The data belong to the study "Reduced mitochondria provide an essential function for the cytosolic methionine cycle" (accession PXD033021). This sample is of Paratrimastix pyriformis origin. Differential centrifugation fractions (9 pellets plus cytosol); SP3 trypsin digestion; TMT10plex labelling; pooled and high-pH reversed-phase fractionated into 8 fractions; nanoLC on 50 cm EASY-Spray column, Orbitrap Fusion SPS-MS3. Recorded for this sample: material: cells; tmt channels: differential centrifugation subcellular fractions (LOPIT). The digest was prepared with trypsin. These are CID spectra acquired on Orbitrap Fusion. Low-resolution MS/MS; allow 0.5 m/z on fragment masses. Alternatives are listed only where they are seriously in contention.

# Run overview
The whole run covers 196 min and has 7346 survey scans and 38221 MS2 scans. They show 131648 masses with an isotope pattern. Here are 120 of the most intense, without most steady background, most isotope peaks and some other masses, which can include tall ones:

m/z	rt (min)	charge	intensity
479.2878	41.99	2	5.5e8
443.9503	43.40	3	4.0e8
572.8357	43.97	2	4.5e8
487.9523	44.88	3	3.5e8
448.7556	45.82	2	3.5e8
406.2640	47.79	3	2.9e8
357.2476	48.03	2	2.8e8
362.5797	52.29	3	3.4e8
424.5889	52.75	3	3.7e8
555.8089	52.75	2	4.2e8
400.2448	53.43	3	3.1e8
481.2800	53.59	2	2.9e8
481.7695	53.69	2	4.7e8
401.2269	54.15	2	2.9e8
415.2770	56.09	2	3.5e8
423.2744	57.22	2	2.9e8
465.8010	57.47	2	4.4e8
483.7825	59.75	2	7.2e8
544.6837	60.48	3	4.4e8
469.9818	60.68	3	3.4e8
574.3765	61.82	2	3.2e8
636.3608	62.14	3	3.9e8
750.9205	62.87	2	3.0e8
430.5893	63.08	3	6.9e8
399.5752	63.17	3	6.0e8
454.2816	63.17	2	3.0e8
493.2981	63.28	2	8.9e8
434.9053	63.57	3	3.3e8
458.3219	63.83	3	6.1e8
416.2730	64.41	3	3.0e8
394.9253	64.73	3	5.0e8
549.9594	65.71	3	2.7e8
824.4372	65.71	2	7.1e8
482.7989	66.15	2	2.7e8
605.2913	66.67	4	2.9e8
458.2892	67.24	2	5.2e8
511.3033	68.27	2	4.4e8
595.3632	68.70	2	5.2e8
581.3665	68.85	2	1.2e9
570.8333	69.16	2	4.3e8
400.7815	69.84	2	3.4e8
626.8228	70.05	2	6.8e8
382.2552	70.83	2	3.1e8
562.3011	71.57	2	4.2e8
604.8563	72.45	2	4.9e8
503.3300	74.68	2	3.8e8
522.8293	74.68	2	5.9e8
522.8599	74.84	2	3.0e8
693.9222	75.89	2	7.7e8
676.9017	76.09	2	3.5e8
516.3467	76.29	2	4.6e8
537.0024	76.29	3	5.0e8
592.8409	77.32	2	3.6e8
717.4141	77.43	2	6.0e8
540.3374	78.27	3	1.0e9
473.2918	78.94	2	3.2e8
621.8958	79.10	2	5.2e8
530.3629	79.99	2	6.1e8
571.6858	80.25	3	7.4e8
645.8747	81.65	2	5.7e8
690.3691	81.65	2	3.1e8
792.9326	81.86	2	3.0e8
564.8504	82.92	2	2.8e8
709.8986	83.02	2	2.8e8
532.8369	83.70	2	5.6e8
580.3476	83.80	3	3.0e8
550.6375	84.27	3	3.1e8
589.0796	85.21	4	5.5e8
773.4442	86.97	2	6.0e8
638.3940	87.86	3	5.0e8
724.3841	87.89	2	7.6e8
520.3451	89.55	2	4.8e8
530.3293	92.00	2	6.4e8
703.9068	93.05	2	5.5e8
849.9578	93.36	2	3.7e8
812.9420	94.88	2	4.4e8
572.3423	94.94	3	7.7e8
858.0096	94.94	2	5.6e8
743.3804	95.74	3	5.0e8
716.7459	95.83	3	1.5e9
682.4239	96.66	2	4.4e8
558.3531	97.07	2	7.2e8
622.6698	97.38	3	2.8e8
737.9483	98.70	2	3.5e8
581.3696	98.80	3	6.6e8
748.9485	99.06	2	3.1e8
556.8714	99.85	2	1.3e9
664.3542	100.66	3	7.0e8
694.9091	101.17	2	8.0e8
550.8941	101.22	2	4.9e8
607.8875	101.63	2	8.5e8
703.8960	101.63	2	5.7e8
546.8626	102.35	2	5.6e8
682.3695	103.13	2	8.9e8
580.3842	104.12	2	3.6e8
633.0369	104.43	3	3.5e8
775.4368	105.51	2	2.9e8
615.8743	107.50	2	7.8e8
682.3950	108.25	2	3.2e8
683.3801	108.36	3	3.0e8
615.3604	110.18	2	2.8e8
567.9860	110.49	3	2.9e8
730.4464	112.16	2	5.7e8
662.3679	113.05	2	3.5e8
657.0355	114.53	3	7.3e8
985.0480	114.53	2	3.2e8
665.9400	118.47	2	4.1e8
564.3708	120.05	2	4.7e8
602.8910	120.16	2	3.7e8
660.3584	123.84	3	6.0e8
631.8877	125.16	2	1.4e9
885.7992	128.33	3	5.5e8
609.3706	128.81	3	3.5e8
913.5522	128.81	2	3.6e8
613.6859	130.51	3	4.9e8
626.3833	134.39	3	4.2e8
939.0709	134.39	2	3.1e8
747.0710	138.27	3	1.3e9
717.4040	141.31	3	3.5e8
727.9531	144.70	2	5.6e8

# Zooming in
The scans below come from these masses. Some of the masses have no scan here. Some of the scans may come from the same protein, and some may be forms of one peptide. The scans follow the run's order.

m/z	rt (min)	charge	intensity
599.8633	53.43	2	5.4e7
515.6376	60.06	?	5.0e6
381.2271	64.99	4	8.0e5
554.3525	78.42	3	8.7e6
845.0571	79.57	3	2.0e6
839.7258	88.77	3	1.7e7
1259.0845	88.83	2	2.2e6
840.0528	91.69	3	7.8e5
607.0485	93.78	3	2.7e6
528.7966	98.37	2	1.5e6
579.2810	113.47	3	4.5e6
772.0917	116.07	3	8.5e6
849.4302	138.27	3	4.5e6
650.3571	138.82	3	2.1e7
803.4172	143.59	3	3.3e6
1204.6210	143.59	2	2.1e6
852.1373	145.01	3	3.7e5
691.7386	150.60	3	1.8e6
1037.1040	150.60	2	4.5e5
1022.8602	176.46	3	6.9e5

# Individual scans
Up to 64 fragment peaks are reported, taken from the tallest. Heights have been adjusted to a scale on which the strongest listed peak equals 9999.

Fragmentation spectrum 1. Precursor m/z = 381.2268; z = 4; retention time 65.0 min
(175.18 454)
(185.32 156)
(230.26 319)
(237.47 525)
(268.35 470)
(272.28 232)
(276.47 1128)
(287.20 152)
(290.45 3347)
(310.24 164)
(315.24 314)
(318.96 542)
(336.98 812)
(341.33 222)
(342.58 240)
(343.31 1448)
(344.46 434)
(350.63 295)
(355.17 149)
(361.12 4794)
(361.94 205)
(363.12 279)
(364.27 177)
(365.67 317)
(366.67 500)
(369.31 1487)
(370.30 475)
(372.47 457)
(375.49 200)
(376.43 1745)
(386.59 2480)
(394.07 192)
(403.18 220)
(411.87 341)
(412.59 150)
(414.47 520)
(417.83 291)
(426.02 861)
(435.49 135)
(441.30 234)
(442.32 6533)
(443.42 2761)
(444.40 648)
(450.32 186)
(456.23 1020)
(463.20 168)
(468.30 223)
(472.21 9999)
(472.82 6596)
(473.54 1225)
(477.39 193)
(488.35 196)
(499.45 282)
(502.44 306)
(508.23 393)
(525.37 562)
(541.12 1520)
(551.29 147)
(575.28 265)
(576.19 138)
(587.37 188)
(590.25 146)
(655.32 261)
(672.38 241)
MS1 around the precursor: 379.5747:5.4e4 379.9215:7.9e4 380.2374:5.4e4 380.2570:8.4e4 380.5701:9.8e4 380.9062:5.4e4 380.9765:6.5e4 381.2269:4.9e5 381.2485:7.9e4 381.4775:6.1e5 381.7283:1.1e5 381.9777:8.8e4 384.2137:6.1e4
Peptide: (+229.16)-LVHGDVFRPPR, 99%
Source protein: Transmembrane 9 superfamily member (PAPYR_7008, A0ABQ8UI02)
Assigned peaks:
- y1, 175.18
- y2, 272.28
- y3, 369.31
- y4, 525.37
- y5, 672.38
- y5++, 336.98
- y6++, 386.59
- y8++, 472.21
- y9++, 541.12
- y9+++, 361.12
- b1, 343.31
- b2, 442.32
- b3++, 290.45
- b5++, 376.43
- b6++, 426.02
- b7++, 499.45
- y3 isotope, 370.30

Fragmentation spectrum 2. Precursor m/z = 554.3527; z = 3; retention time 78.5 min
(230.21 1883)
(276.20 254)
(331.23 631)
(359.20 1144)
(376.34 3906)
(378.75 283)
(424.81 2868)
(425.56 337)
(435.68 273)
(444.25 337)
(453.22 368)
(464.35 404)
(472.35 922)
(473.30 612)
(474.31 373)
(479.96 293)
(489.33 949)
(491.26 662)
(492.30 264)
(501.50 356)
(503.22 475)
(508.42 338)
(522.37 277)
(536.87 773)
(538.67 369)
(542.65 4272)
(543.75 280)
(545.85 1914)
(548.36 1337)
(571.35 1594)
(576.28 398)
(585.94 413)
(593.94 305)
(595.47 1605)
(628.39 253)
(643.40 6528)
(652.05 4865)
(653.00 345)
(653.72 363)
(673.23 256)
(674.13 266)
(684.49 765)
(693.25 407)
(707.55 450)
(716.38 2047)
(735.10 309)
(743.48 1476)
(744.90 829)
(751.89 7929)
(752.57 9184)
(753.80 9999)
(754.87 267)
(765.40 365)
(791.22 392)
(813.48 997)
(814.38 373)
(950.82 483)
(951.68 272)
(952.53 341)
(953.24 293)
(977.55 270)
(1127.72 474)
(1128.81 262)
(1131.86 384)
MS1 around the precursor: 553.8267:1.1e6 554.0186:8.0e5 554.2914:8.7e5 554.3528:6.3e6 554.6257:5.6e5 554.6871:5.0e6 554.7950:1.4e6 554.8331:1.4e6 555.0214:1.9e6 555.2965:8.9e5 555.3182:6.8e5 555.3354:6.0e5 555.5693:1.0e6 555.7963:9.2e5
Peptide: (+229.16)-ELVIEK(+229.16)DK(+229.16), 99%
Source protein: Transmembrane 9 superfamily member (PAPYR_7008, A0ABQ8UI02)
Assigned peaks:
- y1, 376.34
- y2, 491.26
- y3++, 424.81
- y4, 977.55
- y4++, 489.33
- y5++, 545.85
- y6++, 595.47
- y7++, 652.05
- b1, 359.20
- b2, 472.35
- b3, 571.35
- b4, 684.49
- b5, 813.48
- b6++, 585.94
- b7++, 643.40
- a1, 331.23
- a2, 444.25
- precursor-H2O+++, 548.36
- y2 isotope, 492.30
- b5 isotope, 814.38

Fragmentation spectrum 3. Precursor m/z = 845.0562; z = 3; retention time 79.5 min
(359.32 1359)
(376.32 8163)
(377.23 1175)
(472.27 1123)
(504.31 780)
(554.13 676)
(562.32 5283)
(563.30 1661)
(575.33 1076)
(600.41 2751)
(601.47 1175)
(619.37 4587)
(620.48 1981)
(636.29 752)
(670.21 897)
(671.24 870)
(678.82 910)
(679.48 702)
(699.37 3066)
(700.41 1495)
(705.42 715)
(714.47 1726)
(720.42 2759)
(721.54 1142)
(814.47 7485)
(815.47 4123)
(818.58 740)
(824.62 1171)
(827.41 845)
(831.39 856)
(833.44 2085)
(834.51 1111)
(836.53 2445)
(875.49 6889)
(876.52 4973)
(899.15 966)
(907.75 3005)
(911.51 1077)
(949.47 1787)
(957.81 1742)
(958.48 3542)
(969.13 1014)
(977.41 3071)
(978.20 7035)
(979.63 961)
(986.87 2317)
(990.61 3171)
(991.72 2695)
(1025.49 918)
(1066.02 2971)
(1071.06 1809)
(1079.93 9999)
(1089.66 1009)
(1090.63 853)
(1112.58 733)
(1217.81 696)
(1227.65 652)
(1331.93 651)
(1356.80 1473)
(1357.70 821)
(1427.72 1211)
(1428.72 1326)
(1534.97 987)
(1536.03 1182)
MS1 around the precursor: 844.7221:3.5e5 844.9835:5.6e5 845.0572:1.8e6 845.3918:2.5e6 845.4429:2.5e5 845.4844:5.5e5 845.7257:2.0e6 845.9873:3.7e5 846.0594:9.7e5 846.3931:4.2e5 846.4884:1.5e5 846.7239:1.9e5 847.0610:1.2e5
Peptide: (+229.16)-YNEM(+15.99)QNSDEAQEETGWK(+229.16), 99%
Source protein: Transmembrane 9 superfamily member (PAPYR_7008, A0ABQ8UI02)
Assigned peaks:
- y1, 376.32
- y2, 562.32
- y3, 619.37
- y4, 720.42
- y7++, 554.13
- y14++, 949.47
- y16++, 1071.06
- b3, 636.29
- b5, 911.51
- b6, 1025.49
- b7, 1112.58
- b8, 1227.65
- b9++, 678.82
- b10, 1427.72
- b10++, 714.47
- b13++, 907.75
- b14++, 957.81
- b15++, 986.87
- b16++, 1079.93
- y1-NH3, 359.32
- y5-H2O, 831.39
- b10-H2O++, 705.42
- b15-H2O++, 977.41
- y1 isotope, 377.23
- y2 isotope, 563.30
- y3 isotope, 620.48
- y4 isotope, 721.54
- b10 isotope, 1428.72

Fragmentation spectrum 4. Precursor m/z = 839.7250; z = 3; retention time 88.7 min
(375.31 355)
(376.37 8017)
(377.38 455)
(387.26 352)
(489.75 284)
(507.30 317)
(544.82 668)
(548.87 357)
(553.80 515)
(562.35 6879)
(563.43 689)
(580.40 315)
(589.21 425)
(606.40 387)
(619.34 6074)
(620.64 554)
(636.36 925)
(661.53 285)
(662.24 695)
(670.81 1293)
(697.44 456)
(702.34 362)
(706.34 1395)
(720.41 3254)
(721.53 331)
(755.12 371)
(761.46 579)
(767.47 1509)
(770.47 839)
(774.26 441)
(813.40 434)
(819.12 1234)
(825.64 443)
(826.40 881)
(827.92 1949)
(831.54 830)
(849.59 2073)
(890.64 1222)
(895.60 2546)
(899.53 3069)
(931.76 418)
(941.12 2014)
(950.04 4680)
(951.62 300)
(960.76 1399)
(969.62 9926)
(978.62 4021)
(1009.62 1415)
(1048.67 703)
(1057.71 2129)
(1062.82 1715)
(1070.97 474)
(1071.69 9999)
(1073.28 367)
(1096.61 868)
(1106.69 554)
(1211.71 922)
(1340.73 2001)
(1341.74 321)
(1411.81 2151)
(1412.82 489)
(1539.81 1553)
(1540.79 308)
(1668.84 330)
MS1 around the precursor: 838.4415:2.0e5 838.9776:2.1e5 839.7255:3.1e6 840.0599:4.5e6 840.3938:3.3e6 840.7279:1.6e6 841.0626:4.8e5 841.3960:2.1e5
Relative to scan 3, the neutral mass is about 15.99 Da lighter. Recurring here: scan 3's b3, y1, y2, y3, y4 and y7++. Shifted by that mass, divided by the ion's charge: scan 3's b5 to 895.60, b6 to 1009.62, b7 to 1096.61, b8 to 1211.71, b9++ to 670.81.
Peptide: (+229.16)-YNEMQNSDEAQEETGWK(+229.16), 99%
Source protein: Transmembrane 9 superfamily member (PAPYR_7008, A0ABQ8UI02)
Assigned peaks:
- y1, 376.37
- y2, 562.35
- y3, 619.34
- y4, 720.41
- y5, 849.59
- y6, 978.62
- y7, 1106.69
- y7++, 553.80
- y11++, 755.12
- b2, 507.30
- b3, 636.36
- b4, 767.47
- b5, 895.60
- b6, 1009.62
- b7, 1096.61
- b8, 1211.71
- b8++, 606.40
- b9, 1340.73
- b9++, 670.81
- b10, 1411.81
- b10++, 706.34
- b11, 1539.81
- b11++, 770.47
- b12, 1668.84
- b13++, 899.53
- b14++, 950.04
- b16++, 1071.69
- y5-H2O, 831.54
- y8-H2O++, 580.40
- b10-H2O++, 697.44
- b11-H2O++, 761.46
- b13-H2O++, 890.64
- b14-H2O++, 941.12
- b15-H2O++, 969.62
- b16-H2O++ or y16++, 1062.82
- y1 isotope, 377.38
- y2 isotope, 563.43
- y4 isotope, 721.53
- b9 isotope, 1341.74
- b10 isotope, 1412.82
- b11 isotope, 1540.79

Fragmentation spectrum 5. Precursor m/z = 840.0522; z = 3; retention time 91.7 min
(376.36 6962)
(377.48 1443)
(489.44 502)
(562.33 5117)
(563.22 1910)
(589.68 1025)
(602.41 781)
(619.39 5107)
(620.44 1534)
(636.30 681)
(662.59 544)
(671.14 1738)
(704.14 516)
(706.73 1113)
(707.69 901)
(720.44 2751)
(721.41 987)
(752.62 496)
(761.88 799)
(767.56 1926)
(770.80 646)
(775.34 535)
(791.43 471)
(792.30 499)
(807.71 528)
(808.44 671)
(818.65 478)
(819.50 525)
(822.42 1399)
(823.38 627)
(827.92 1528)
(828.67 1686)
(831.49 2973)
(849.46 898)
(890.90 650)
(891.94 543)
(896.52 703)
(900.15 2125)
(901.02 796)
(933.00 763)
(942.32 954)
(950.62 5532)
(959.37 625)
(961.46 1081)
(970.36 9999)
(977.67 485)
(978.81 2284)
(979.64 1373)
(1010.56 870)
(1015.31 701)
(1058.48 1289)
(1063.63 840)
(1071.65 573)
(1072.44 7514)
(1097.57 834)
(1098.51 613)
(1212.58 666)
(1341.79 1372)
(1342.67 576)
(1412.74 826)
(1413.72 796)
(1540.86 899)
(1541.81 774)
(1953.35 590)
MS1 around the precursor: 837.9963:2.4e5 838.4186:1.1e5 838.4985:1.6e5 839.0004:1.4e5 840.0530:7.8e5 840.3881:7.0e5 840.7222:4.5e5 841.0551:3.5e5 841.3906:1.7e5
Against scan 4, the neutral mass is about 0.98 Da heavier. Recurring here: that scan's b9++, b10++, b11++, y1, y2, y3, y4 and y5.
Peptide: (+229.16)-YNEMQ(+0.98)NSDEAQEETGWK(+229.16), 75% / (+229.16)-YNEMQN(+0.98)SDEAQEETGWK(+229.16), 20%
Source protein: Transmembrane 9 superfamily member (PAPYR_7008, A0ABQ8UI02)
Assigned peaks (best match):
- y1, 376.36
- y2, 562.33
- y3, 619.39
- y4, 720.44
- y5, 849.46
- y8++, 589.68
- y14++, 942.32
- y16++, 1063.63
- b3, 636.30
- b4, 767.56
- b5, 896.52
- b6, 1010.56
- b7, 1097.57
- b8, 1212.58
- b9, 1341.79
- b9++, 671.14
- b10, 1412.74
- b10++, 706.73
- b11, 1540.86
- b11++, 770.80
- b13++, 900.15
- b14++, 950.62
- b16++, 1072.44
- y3-NH3, 602.41
- y5-H2O, 831.49
- y6-NH3, 961.46
- y14-H2O++, 933.00
- b2-H2O, 489.44
- b9-H2O++, 662.59
- b11-H2O++, 761.88
- b13-H2O++, 890.90
- b15-H2O++, 970.36
- y6 or b15++, 978.81
- y1 isotope, 377.48
- y2 isotope, 563.22
- y3 isotope, 620.44
- y4 isotope, 721.41
- b7 isotope, 1098.51
- b9 isotope, 1342.67
- b10 isotope, 1413.72
- b11 isotope, 1541.81

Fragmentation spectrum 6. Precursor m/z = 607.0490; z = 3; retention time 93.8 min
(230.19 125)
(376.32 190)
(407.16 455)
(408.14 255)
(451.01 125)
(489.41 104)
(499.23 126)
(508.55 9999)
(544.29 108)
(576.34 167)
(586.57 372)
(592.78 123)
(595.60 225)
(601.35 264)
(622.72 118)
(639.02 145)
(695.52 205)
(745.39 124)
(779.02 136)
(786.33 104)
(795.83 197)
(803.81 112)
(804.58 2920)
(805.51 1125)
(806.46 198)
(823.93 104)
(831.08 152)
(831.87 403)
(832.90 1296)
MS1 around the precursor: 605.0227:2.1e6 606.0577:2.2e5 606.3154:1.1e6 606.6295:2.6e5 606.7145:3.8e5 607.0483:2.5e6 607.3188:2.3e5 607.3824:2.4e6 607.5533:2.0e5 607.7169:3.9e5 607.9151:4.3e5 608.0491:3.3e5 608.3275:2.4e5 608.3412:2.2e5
Peptide: (+229.16)-TVIK(+229.16)DPMSLK(+229.16), 99%
Source protein: Uncharacterized protein (PAPYR_6354, A0ABQ8UFN8)
Assigned peaks:
- y5, 804.58
- y8++, 695.52
- b5++, 508.55
- precursor-H2O+++, 601.35
- y5 isotope, 805.51

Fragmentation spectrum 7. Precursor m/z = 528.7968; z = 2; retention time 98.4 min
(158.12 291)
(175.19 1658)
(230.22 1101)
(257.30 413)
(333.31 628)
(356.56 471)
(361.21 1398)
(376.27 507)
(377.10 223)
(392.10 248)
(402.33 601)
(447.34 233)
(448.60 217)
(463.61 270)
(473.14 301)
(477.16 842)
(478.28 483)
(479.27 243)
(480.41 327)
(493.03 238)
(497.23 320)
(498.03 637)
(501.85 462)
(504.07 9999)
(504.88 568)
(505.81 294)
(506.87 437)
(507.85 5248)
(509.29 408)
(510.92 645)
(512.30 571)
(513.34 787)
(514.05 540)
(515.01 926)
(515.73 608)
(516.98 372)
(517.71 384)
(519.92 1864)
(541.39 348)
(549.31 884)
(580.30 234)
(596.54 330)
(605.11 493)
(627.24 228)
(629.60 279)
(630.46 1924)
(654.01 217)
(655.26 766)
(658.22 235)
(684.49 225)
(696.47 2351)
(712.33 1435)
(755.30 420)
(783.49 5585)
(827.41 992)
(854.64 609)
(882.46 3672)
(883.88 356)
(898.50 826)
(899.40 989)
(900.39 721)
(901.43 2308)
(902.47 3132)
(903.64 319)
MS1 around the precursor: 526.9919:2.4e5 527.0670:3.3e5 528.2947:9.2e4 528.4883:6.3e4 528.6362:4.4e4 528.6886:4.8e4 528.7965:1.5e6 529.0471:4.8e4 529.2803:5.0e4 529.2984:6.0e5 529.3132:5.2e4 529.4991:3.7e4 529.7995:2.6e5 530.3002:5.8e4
Peptide: (+229.16)-MFFGAVR, 99%
Source protein: FHA domain-interacting nucleolar phosphoprotein (PAPYR_1339, A0ABQ8UUE3)
Assigned peaks:
- y1, 175.19
- y4, 402.33
- y5, 549.31
- y6, 696.47
- b1, 361.21
- b3, 655.26
- b4, 712.33
- b5, 783.49
- b6, 882.46
- y1-NH3, 158.12
- a1, 333.31
- a2, 480.41
- precursor-H2O++, 519.92

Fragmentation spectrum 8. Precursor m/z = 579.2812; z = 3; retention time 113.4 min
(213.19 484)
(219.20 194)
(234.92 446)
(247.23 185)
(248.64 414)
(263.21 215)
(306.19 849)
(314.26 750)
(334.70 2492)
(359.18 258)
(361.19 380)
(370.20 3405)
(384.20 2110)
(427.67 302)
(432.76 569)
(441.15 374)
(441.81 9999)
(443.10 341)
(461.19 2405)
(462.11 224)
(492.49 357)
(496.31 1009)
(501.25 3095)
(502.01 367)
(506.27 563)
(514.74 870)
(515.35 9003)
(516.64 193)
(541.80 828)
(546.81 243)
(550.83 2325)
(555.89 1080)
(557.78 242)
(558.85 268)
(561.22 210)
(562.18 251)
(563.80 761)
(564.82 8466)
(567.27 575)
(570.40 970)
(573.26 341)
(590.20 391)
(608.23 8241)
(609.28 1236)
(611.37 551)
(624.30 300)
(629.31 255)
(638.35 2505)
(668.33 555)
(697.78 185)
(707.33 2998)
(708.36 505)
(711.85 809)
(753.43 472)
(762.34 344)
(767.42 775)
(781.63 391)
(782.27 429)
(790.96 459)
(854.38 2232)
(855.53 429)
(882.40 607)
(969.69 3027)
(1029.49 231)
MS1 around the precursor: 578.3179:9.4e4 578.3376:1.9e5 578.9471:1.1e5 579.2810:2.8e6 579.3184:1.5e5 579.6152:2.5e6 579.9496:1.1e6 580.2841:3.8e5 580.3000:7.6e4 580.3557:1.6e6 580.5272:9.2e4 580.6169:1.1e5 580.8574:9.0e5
Peptide: (+229.16)-EHDGVDFVFFTGH, 99%
Source protein: Uncharacterized protein (PAPYR_6354, A0ABQ8UFN8)
Assigned peaks:
- y2, 213.19
- y3, 314.26
- y4, 461.19
- y5, 608.23
- y6, 707.33
- y7, 854.38
- y7++, 427.67
- b1, 359.18
- b2, 496.31
- b2++, 248.64
- b3, 611.37
- b3++, 306.19
- b4, 668.33
- b4++, 334.70
- b5, 767.42
- b5++, 384.20
- b6, 882.40
- b6++, 441.81
- b7, 1029.49
- b7++, 515.35
- b8++, 564.82
- b9++, 638.35
- b10++, 711.85
- b11++, 762.34
- b12++, 790.96
- b8-H2O++, 555.89
- y4 isotope, 462.11
- y5 isotope, 609.28
- y6 isotope, 708.36
- y7 isotope, 855.53

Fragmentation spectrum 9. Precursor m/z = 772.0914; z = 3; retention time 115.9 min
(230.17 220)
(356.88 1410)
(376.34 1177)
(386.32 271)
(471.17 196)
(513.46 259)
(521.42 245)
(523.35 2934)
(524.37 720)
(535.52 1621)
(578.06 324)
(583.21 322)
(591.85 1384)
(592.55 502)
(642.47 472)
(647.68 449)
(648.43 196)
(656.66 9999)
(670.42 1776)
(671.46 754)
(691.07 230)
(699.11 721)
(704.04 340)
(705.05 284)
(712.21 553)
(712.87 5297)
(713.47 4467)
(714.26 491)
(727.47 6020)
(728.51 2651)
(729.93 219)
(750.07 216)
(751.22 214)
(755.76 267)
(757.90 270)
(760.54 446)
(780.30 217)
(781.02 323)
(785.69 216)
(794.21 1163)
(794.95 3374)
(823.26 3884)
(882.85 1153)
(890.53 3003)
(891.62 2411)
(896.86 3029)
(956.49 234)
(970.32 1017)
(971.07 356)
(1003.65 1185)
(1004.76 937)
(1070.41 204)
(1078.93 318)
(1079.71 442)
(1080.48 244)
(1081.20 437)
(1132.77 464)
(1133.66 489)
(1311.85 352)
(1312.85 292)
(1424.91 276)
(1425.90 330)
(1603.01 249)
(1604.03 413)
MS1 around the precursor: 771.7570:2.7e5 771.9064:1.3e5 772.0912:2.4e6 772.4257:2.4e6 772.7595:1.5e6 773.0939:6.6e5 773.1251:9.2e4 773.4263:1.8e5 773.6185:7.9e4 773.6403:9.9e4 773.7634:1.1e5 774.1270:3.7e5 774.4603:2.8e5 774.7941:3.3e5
Peptide: (+229.16)-RPNDQTQLELYGFFK(+229.16), 99%
Source protein: Acyl-CoA-binding protein (PAPYR_9084, A0ABQ8U9A5)
Assigned peaks:
- y1, 376.34
- y2, 523.35
- y3, 670.42
- y4, 727.47
- y5, 890.53
- y6, 1003.65
- y7, 1132.77
- y11, 1603.01
- b1, 386.32
- b4++, 356.88
- b7++, 535.52
- b8++, 591.85
- b9, 1311.85
- b9++, 656.66
- b10, 1424.91
- b10++, 712.87
- b11++, 794.21
- b12++, 823.26
- b13++, 896.86
- b14++, 970.32
- b10-H2O++, 704.04
- y2 isotope, 524.37
- y3 isotope, 671.46
- y4 isotope, 728.51
- y6 isotope, 1004.76
- b9 isotope, 1312.85

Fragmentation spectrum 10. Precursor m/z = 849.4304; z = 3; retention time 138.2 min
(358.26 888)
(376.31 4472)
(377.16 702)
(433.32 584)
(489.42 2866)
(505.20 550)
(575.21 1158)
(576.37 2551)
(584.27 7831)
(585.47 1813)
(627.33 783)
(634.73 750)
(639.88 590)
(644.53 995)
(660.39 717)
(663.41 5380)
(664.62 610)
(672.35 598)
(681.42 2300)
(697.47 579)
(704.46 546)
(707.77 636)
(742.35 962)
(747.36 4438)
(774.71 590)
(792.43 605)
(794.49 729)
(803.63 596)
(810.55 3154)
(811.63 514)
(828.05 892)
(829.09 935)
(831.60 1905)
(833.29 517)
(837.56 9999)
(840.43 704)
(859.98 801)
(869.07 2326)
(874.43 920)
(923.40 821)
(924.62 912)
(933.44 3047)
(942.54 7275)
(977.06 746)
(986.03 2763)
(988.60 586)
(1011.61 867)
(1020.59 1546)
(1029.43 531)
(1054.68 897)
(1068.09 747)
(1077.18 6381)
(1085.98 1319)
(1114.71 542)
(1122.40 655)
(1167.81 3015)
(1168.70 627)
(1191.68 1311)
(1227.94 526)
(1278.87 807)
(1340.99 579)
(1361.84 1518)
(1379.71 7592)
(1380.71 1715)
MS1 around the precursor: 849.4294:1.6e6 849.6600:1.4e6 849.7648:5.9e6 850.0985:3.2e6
Peptide: (+229.16)-LLEC(+57.02)ESDDSTPM(+15.99)LFSSLK(+229.16), 99%
Source protein: Transmembrane 9 superfamily member (PAPYR_7008, A0ABQ8UI02)
Assigned peaks:
- y1, 376.31
- y2, 489.42
- y3, 576.37
- y4, 663.41
- y5, 810.55
- y8, 1167.81
- y8++, 584.27
- b5, 874.43
- b8, 1191.68
- b9++, 639.88
- b10, 1379.71
- b13++, 869.07
- b14++, 942.54
- b15++, 986.03
- b16++, 1029.43
- b17++, 1085.98
- y1-H2O, 358.26
- y13-H2O++, 828.05
- b10-H2O++, 681.42
- b13-H2O++, 859.98
- b14-H2O++, 933.44
- b15-H2O++, 977.06
- b16-H2O++, 1020.59
- b17-H2O++, 1077.18
- y1 isotope, 377.16
- y5 isotope, 811.63
- y8 isotope, 1168.70
- b10 isotope, 1380.71

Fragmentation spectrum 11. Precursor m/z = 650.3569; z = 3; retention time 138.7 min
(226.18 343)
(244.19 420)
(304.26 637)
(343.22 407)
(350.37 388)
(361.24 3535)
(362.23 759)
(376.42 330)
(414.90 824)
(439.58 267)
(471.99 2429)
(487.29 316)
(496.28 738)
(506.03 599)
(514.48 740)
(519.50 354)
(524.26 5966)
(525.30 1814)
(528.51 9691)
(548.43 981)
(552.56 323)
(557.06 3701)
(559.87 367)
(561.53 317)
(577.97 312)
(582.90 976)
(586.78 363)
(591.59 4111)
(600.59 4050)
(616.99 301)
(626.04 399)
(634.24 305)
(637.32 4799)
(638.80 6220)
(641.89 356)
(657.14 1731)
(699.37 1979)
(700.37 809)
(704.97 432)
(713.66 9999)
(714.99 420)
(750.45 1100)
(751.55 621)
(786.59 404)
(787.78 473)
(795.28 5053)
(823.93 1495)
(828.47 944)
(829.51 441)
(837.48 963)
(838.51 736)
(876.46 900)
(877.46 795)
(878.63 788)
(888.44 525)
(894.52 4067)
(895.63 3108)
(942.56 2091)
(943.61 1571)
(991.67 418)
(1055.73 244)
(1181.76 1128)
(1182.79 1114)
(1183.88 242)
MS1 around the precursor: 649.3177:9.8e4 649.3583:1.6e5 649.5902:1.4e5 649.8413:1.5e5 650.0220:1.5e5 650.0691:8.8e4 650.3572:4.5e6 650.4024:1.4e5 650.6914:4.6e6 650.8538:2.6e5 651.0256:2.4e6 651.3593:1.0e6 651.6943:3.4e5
Peptide: (+229.16)-QEIVENLGSILYGER, 99%
Source protein: Transmembrane 9 superfamily member (PAPYR_7008, A0ABQ8UI02)
Assigned peaks:
- y2, 304.26
- y3, 361.24
- y4, 524.26
- y5, 637.32
- y6, 750.45
- y7, 837.48
- y8, 894.52
- y10++, 561.53
- y11++, 626.04
- b2, 487.29
- b4, 699.37
- b5, 828.47
- b5++, 414.90
- b6, 942.56
- b6++, 471.99
- b7, 1055.73
- b7++, 528.51
- b8++, 557.06
- b9++, 600.59
- b10++, 657.14
- b11++, 713.66
- b12++, 795.28
- b13++, 823.93
- y3-H2O, 343.22
- y8-H2O, 876.46
- b7-H2O++, 519.50
- b9-H2O, 1181.76
- b9-H2O++, 591.59
- y3 isotope, 362.23
- y4 isotope, 525.30
- b4 isotope, 700.37
- y6 isotope, 751.55
- b5 isotope, 829.51
- b6 isotope, 943.61

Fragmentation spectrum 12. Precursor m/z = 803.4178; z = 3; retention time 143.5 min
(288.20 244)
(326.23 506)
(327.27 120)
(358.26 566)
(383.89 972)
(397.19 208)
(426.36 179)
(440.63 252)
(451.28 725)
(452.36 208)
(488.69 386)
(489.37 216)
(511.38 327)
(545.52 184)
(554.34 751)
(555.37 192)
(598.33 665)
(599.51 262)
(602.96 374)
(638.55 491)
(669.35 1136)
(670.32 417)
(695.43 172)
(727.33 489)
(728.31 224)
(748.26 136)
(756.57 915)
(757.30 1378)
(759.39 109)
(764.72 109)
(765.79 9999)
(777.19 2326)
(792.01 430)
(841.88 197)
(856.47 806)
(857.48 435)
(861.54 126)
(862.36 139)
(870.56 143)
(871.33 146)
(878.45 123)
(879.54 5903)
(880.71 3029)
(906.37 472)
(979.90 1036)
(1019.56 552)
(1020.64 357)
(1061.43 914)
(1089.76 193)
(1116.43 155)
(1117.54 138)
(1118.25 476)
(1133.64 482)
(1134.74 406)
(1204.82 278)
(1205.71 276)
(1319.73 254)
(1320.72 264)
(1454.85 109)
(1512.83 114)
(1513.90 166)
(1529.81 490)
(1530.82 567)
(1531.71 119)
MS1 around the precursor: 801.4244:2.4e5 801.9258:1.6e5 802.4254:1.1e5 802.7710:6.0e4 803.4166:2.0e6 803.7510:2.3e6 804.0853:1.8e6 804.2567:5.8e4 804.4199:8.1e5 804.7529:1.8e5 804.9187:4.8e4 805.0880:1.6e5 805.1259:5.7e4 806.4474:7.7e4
Peptide: (+229.16)-QPVDPLPLDANYEEFYLR, 99%
Source protein: Uncharacterized protein (PAPYR_6354, A0ABQ8UFN8)
Assigned peaks:
- y2, 288.20
- y3, 451.28
- y4, 598.33
- y5, 727.33
- y6, 856.47
- y7, 1019.56
- y8, 1133.64
- y10, 1319.73
- y12, 1529.81
- y12++, 765.79
- b1, 358.26
- b3, 554.34
- b4, 669.35
- b5++, 383.89
- b6, 879.54
- b9, 1204.82
- b10++, 638.55
- b12++, 777.19
- b15++, 979.90
- b16++, 1061.43
- y12-H2O++, 756.57
- y3 isotope, 452.36
- b3 isotope, 555.37
- y4 isotope, 599.51
- b4 isotope, 670.32
- y5 isotope, 728.31
- y6 isotope, 857.48
- b6 isotope, 880.71
- y7 isotope, 1020.64
- y8 isotope, 1134.74
- y10 isotope, 1320.72
- y12 isotope, 1530.82

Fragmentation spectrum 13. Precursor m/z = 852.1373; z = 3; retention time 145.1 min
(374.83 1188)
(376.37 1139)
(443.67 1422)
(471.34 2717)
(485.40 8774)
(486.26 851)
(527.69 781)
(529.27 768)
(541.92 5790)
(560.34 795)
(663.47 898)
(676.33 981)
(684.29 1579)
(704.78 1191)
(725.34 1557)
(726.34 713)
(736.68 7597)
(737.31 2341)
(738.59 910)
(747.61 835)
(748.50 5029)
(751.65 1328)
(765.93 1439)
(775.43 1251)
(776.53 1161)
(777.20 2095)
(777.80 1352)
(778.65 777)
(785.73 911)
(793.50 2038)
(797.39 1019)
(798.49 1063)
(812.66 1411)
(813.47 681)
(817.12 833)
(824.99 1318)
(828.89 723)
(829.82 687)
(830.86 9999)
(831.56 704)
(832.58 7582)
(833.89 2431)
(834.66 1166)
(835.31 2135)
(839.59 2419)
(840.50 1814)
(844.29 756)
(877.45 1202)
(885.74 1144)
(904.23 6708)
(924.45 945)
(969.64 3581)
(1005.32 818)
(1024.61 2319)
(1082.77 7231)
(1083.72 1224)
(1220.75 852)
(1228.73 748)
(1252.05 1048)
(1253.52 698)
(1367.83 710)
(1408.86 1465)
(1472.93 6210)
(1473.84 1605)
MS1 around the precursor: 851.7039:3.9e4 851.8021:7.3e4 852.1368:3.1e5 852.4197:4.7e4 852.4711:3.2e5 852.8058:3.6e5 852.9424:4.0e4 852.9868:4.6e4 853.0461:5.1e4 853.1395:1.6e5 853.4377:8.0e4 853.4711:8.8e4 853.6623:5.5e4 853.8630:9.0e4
Peptide: (+229.16)-SVIFVGHIPFGFFEPQM(+15.99)K(+229.16), 99%
Source protein: FHA domain-interacting nucleolar phosphoprotein (PAPYR_1339, A0ABQ8UUE3)
Assigned peaks:
- y1, 376.37
- y4, 748.50
- y4++, 374.83
- y5, 877.45
- y6, 1024.61
- y8, 1228.73
- y10, 1472.93
- y10++, 736.68
- y11++, 793.50
- b5, 775.43
- b6, 832.58
- b7, 969.64
- b7++, 485.40
- b8, 1082.77
- b8++, 541.92
- b12++, 765.93
- b13++, 839.59
- b14++, 904.23
- a5, 747.61
- y15+++ or b4, 676.33
- b8 isotope, 1083.72
- y10 isotope, 1473.84

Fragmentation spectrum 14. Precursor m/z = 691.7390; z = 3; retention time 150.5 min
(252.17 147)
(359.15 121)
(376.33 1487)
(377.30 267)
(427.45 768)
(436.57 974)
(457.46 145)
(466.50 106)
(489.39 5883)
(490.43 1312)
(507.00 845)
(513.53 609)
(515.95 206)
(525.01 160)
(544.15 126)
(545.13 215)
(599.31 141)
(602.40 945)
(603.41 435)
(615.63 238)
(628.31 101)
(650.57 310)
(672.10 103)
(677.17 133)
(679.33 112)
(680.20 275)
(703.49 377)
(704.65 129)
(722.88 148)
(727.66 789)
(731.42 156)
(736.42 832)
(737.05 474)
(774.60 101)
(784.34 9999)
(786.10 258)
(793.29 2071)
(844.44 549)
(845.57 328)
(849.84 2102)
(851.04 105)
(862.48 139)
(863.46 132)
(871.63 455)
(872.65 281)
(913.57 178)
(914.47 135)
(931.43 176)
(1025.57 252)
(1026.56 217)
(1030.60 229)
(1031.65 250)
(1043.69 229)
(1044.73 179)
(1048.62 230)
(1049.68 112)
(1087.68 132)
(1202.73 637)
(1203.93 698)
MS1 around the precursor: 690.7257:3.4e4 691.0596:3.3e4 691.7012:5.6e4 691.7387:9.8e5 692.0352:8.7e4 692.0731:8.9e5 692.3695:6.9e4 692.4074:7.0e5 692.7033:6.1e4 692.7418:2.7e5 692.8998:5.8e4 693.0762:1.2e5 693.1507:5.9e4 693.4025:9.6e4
Peptide: (+229.16)-SIDWLSVGDPATIIK(+229.16), 99%
Source protein: Transmembrane 9 superfamily member (PAPYR_7008, A0ABQ8UI02)
Assigned peaks:
- y1, 376.33
- y2, 489.39
- y3, 602.40
- y4, 703.49
- y6, 871.63
- y6++, 436.57
- y8, 1043.69
- y10++, 615.63
- b5, 844.44
- b7, 1030.60
- b7++, 515.95
- b9, 1202.73
- b10++, 650.57
- b12++, 736.42
- b13++, 793.29
- b14++, 849.84
- y8-H2O++, 513.53
- b7-H2O++, 507.00
- b13-H2O++, 784.34
- y1 isotope, 377.30
- y2 isotope, 490.43
- y3 isotope, 603.41
- y4 isotope, 704.65
- b5 isotope, 845.57
- y6 isotope, 872.65
- y8 isotope, 1044.73

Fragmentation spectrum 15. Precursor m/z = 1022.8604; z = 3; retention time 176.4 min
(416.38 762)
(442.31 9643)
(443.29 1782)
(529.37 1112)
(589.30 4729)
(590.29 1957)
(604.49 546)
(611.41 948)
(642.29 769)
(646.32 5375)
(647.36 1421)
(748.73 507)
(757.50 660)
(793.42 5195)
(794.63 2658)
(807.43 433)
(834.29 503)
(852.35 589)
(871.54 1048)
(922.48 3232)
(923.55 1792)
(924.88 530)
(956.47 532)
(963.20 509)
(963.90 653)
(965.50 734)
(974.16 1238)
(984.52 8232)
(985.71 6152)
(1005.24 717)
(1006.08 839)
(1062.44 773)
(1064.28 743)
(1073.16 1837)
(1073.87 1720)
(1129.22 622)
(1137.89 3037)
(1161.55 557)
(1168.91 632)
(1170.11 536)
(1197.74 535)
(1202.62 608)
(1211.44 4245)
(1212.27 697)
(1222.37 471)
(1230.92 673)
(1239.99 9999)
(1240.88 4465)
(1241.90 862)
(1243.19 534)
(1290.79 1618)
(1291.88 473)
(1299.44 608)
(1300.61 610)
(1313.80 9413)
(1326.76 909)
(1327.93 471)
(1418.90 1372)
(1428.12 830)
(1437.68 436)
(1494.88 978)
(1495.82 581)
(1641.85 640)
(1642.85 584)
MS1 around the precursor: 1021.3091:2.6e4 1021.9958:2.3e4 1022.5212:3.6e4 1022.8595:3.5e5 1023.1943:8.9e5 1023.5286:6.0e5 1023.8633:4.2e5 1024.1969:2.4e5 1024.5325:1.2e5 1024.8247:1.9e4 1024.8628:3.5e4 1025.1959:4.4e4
Peptide: (+229.16)-WILDNLPSASTSSTDEVVEFGFPLGR, 99%
Source protein: Transmembrane 9 superfamily member (PAPYR_7008, A0ABQ8UI02)
Assigned peaks:
- y4, 442.31
- y5, 589.30
- y6, 646.32
- y7, 793.42
- y8, 922.48
- b1, 416.38
- b2, 529.37
- b3, 642.29
- b4, 757.50
- b5, 871.54
- b6, 984.52
- b10, 1326.76
- b16++, 974.16
- b18++, 1073.16
- b19++, 1137.89
- b20++, 1211.44
- b21++, 1239.99
- b25-H2O++, 1437.68
- y4 isotope, 443.29
- y5 isotope, 590.29
- y6 isotope, 647.36
- y8 isotope, 923.55
- b6 isotope, 985.71
- b10 isotope, 1327.93

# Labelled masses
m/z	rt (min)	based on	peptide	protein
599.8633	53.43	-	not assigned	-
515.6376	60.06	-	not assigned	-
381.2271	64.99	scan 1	(+229.16)-LVHGDVFRPPR	Transmembrane 9 superfamily member (A0ABQ8UI02)
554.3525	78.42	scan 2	(+229.16)-ELVIEK(+229.16)DK(+229.16)	Transmembrane 9 superfamily member (A0ABQ8UI02)
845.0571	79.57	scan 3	(+229.16)-YNEM(+15.99)QNSDEAQEETGWK(+229.16)	Transmembrane 9 superfamily member (A0ABQ8UI02)
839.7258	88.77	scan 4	(+229.16)-YNEMQNSDEAQEETGWK(+229.16)	Transmembrane 9 superfamily member (A0ABQ8UI02)
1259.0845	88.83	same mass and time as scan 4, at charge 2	(+229.16)-YNEMQNSDEAQEETGWK(+229.16)	Transmembrane 9 superfamily member (A0ABQ8UI02)
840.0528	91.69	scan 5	(+229.16)-YNEMQ(+0.98)NSDEAQEETGWK(+229.16) (site uncertain)	Transmembrane 9 superfamily member (A0ABQ8UI02)
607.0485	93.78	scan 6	(+229.16)-TVIK(+229.16)DPMSLK(+229.16)	Uncharacterized protein (A0ABQ8UFN8)
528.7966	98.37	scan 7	(+229.16)-MFFGAVR	FHA domain-interacting nucleolar phosphoprotein (A0ABQ8UUE3)
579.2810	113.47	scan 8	(+229.16)-EHDGVDFVFFTGH	Uncharacterized protein (A0ABQ8UFN8)
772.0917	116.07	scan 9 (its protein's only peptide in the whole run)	(+229.16)-RPNDQTQLELYGFFK(+229.16)	Acyl-CoA-binding protein (A0ABQ8U9A5) (rests on one peptide)
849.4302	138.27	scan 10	(+229.16)-LLEC(+57.02)ESDDSTPM(+15.99)LFSSLK(+229.16)	Transmembrane 9 superfamily member (A0ABQ8UI02)
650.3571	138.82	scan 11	(+229.16)-QEIVENLGSILYGER	Transmembrane 9 superfamily member (A0ABQ8UI02)
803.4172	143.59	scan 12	(+229.16)-QPVDPLPLDANYEEFYLR	Uncharacterized protein (A0ABQ8UFN8)
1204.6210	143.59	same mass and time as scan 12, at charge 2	(+229.16)-QPVDPLPLDANYEEFYLR	Uncharacterized protein (A0ABQ8UFN8)
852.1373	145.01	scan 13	(+229.16)-SVIFVGHIPFGFFEPQM(+15.99)K(+229.16)	FHA domain-interacting nucleolar phosphoprotein (A0ABQ8UUE3)
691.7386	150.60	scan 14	(+229.16)-SIDWLSVGDPATIIK(+229.16)	Transmembrane 9 superfamily member (A0ABQ8UI02)
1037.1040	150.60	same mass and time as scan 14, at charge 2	(+229.16)-SIDWLSVGDPATIIK(+229.16)	Transmembrane 9 superfamily member (A0ABQ8UI02)
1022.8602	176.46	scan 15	(+229.16)-WILDNLPSASTSSTDEVVEFGFPLGR	Transmembrane 9 superfamily member (A0ABQ8UI02)

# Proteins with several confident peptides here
- Scans 1, 2, 3, 4, 5, 10, 11, 14 and 15: 7 peptides of Transmembrane 9 superfamily member (PAPYR_7008, A0ABQ8UI02). These scans cover residues 65-79, 97-114, 133-158, 202-216, 256-263 and 333-360 of its 663 residues.
- Scans 6, 8 and 12: 3 peptides of Uncharacterized protein (PAPYR_6354, A0ABQ8UFN8). These scans cover residues 114-131, 190-199 and 253-265 of its 345 residues.
- Scans 7 and 13: 2 peptides of FHA domain-interacting nucleolar phosphoprotein (PAPYR_1339, A0ABQ8UUE3). These scans cover residues 62-79 and 147-153 of its 260 residues.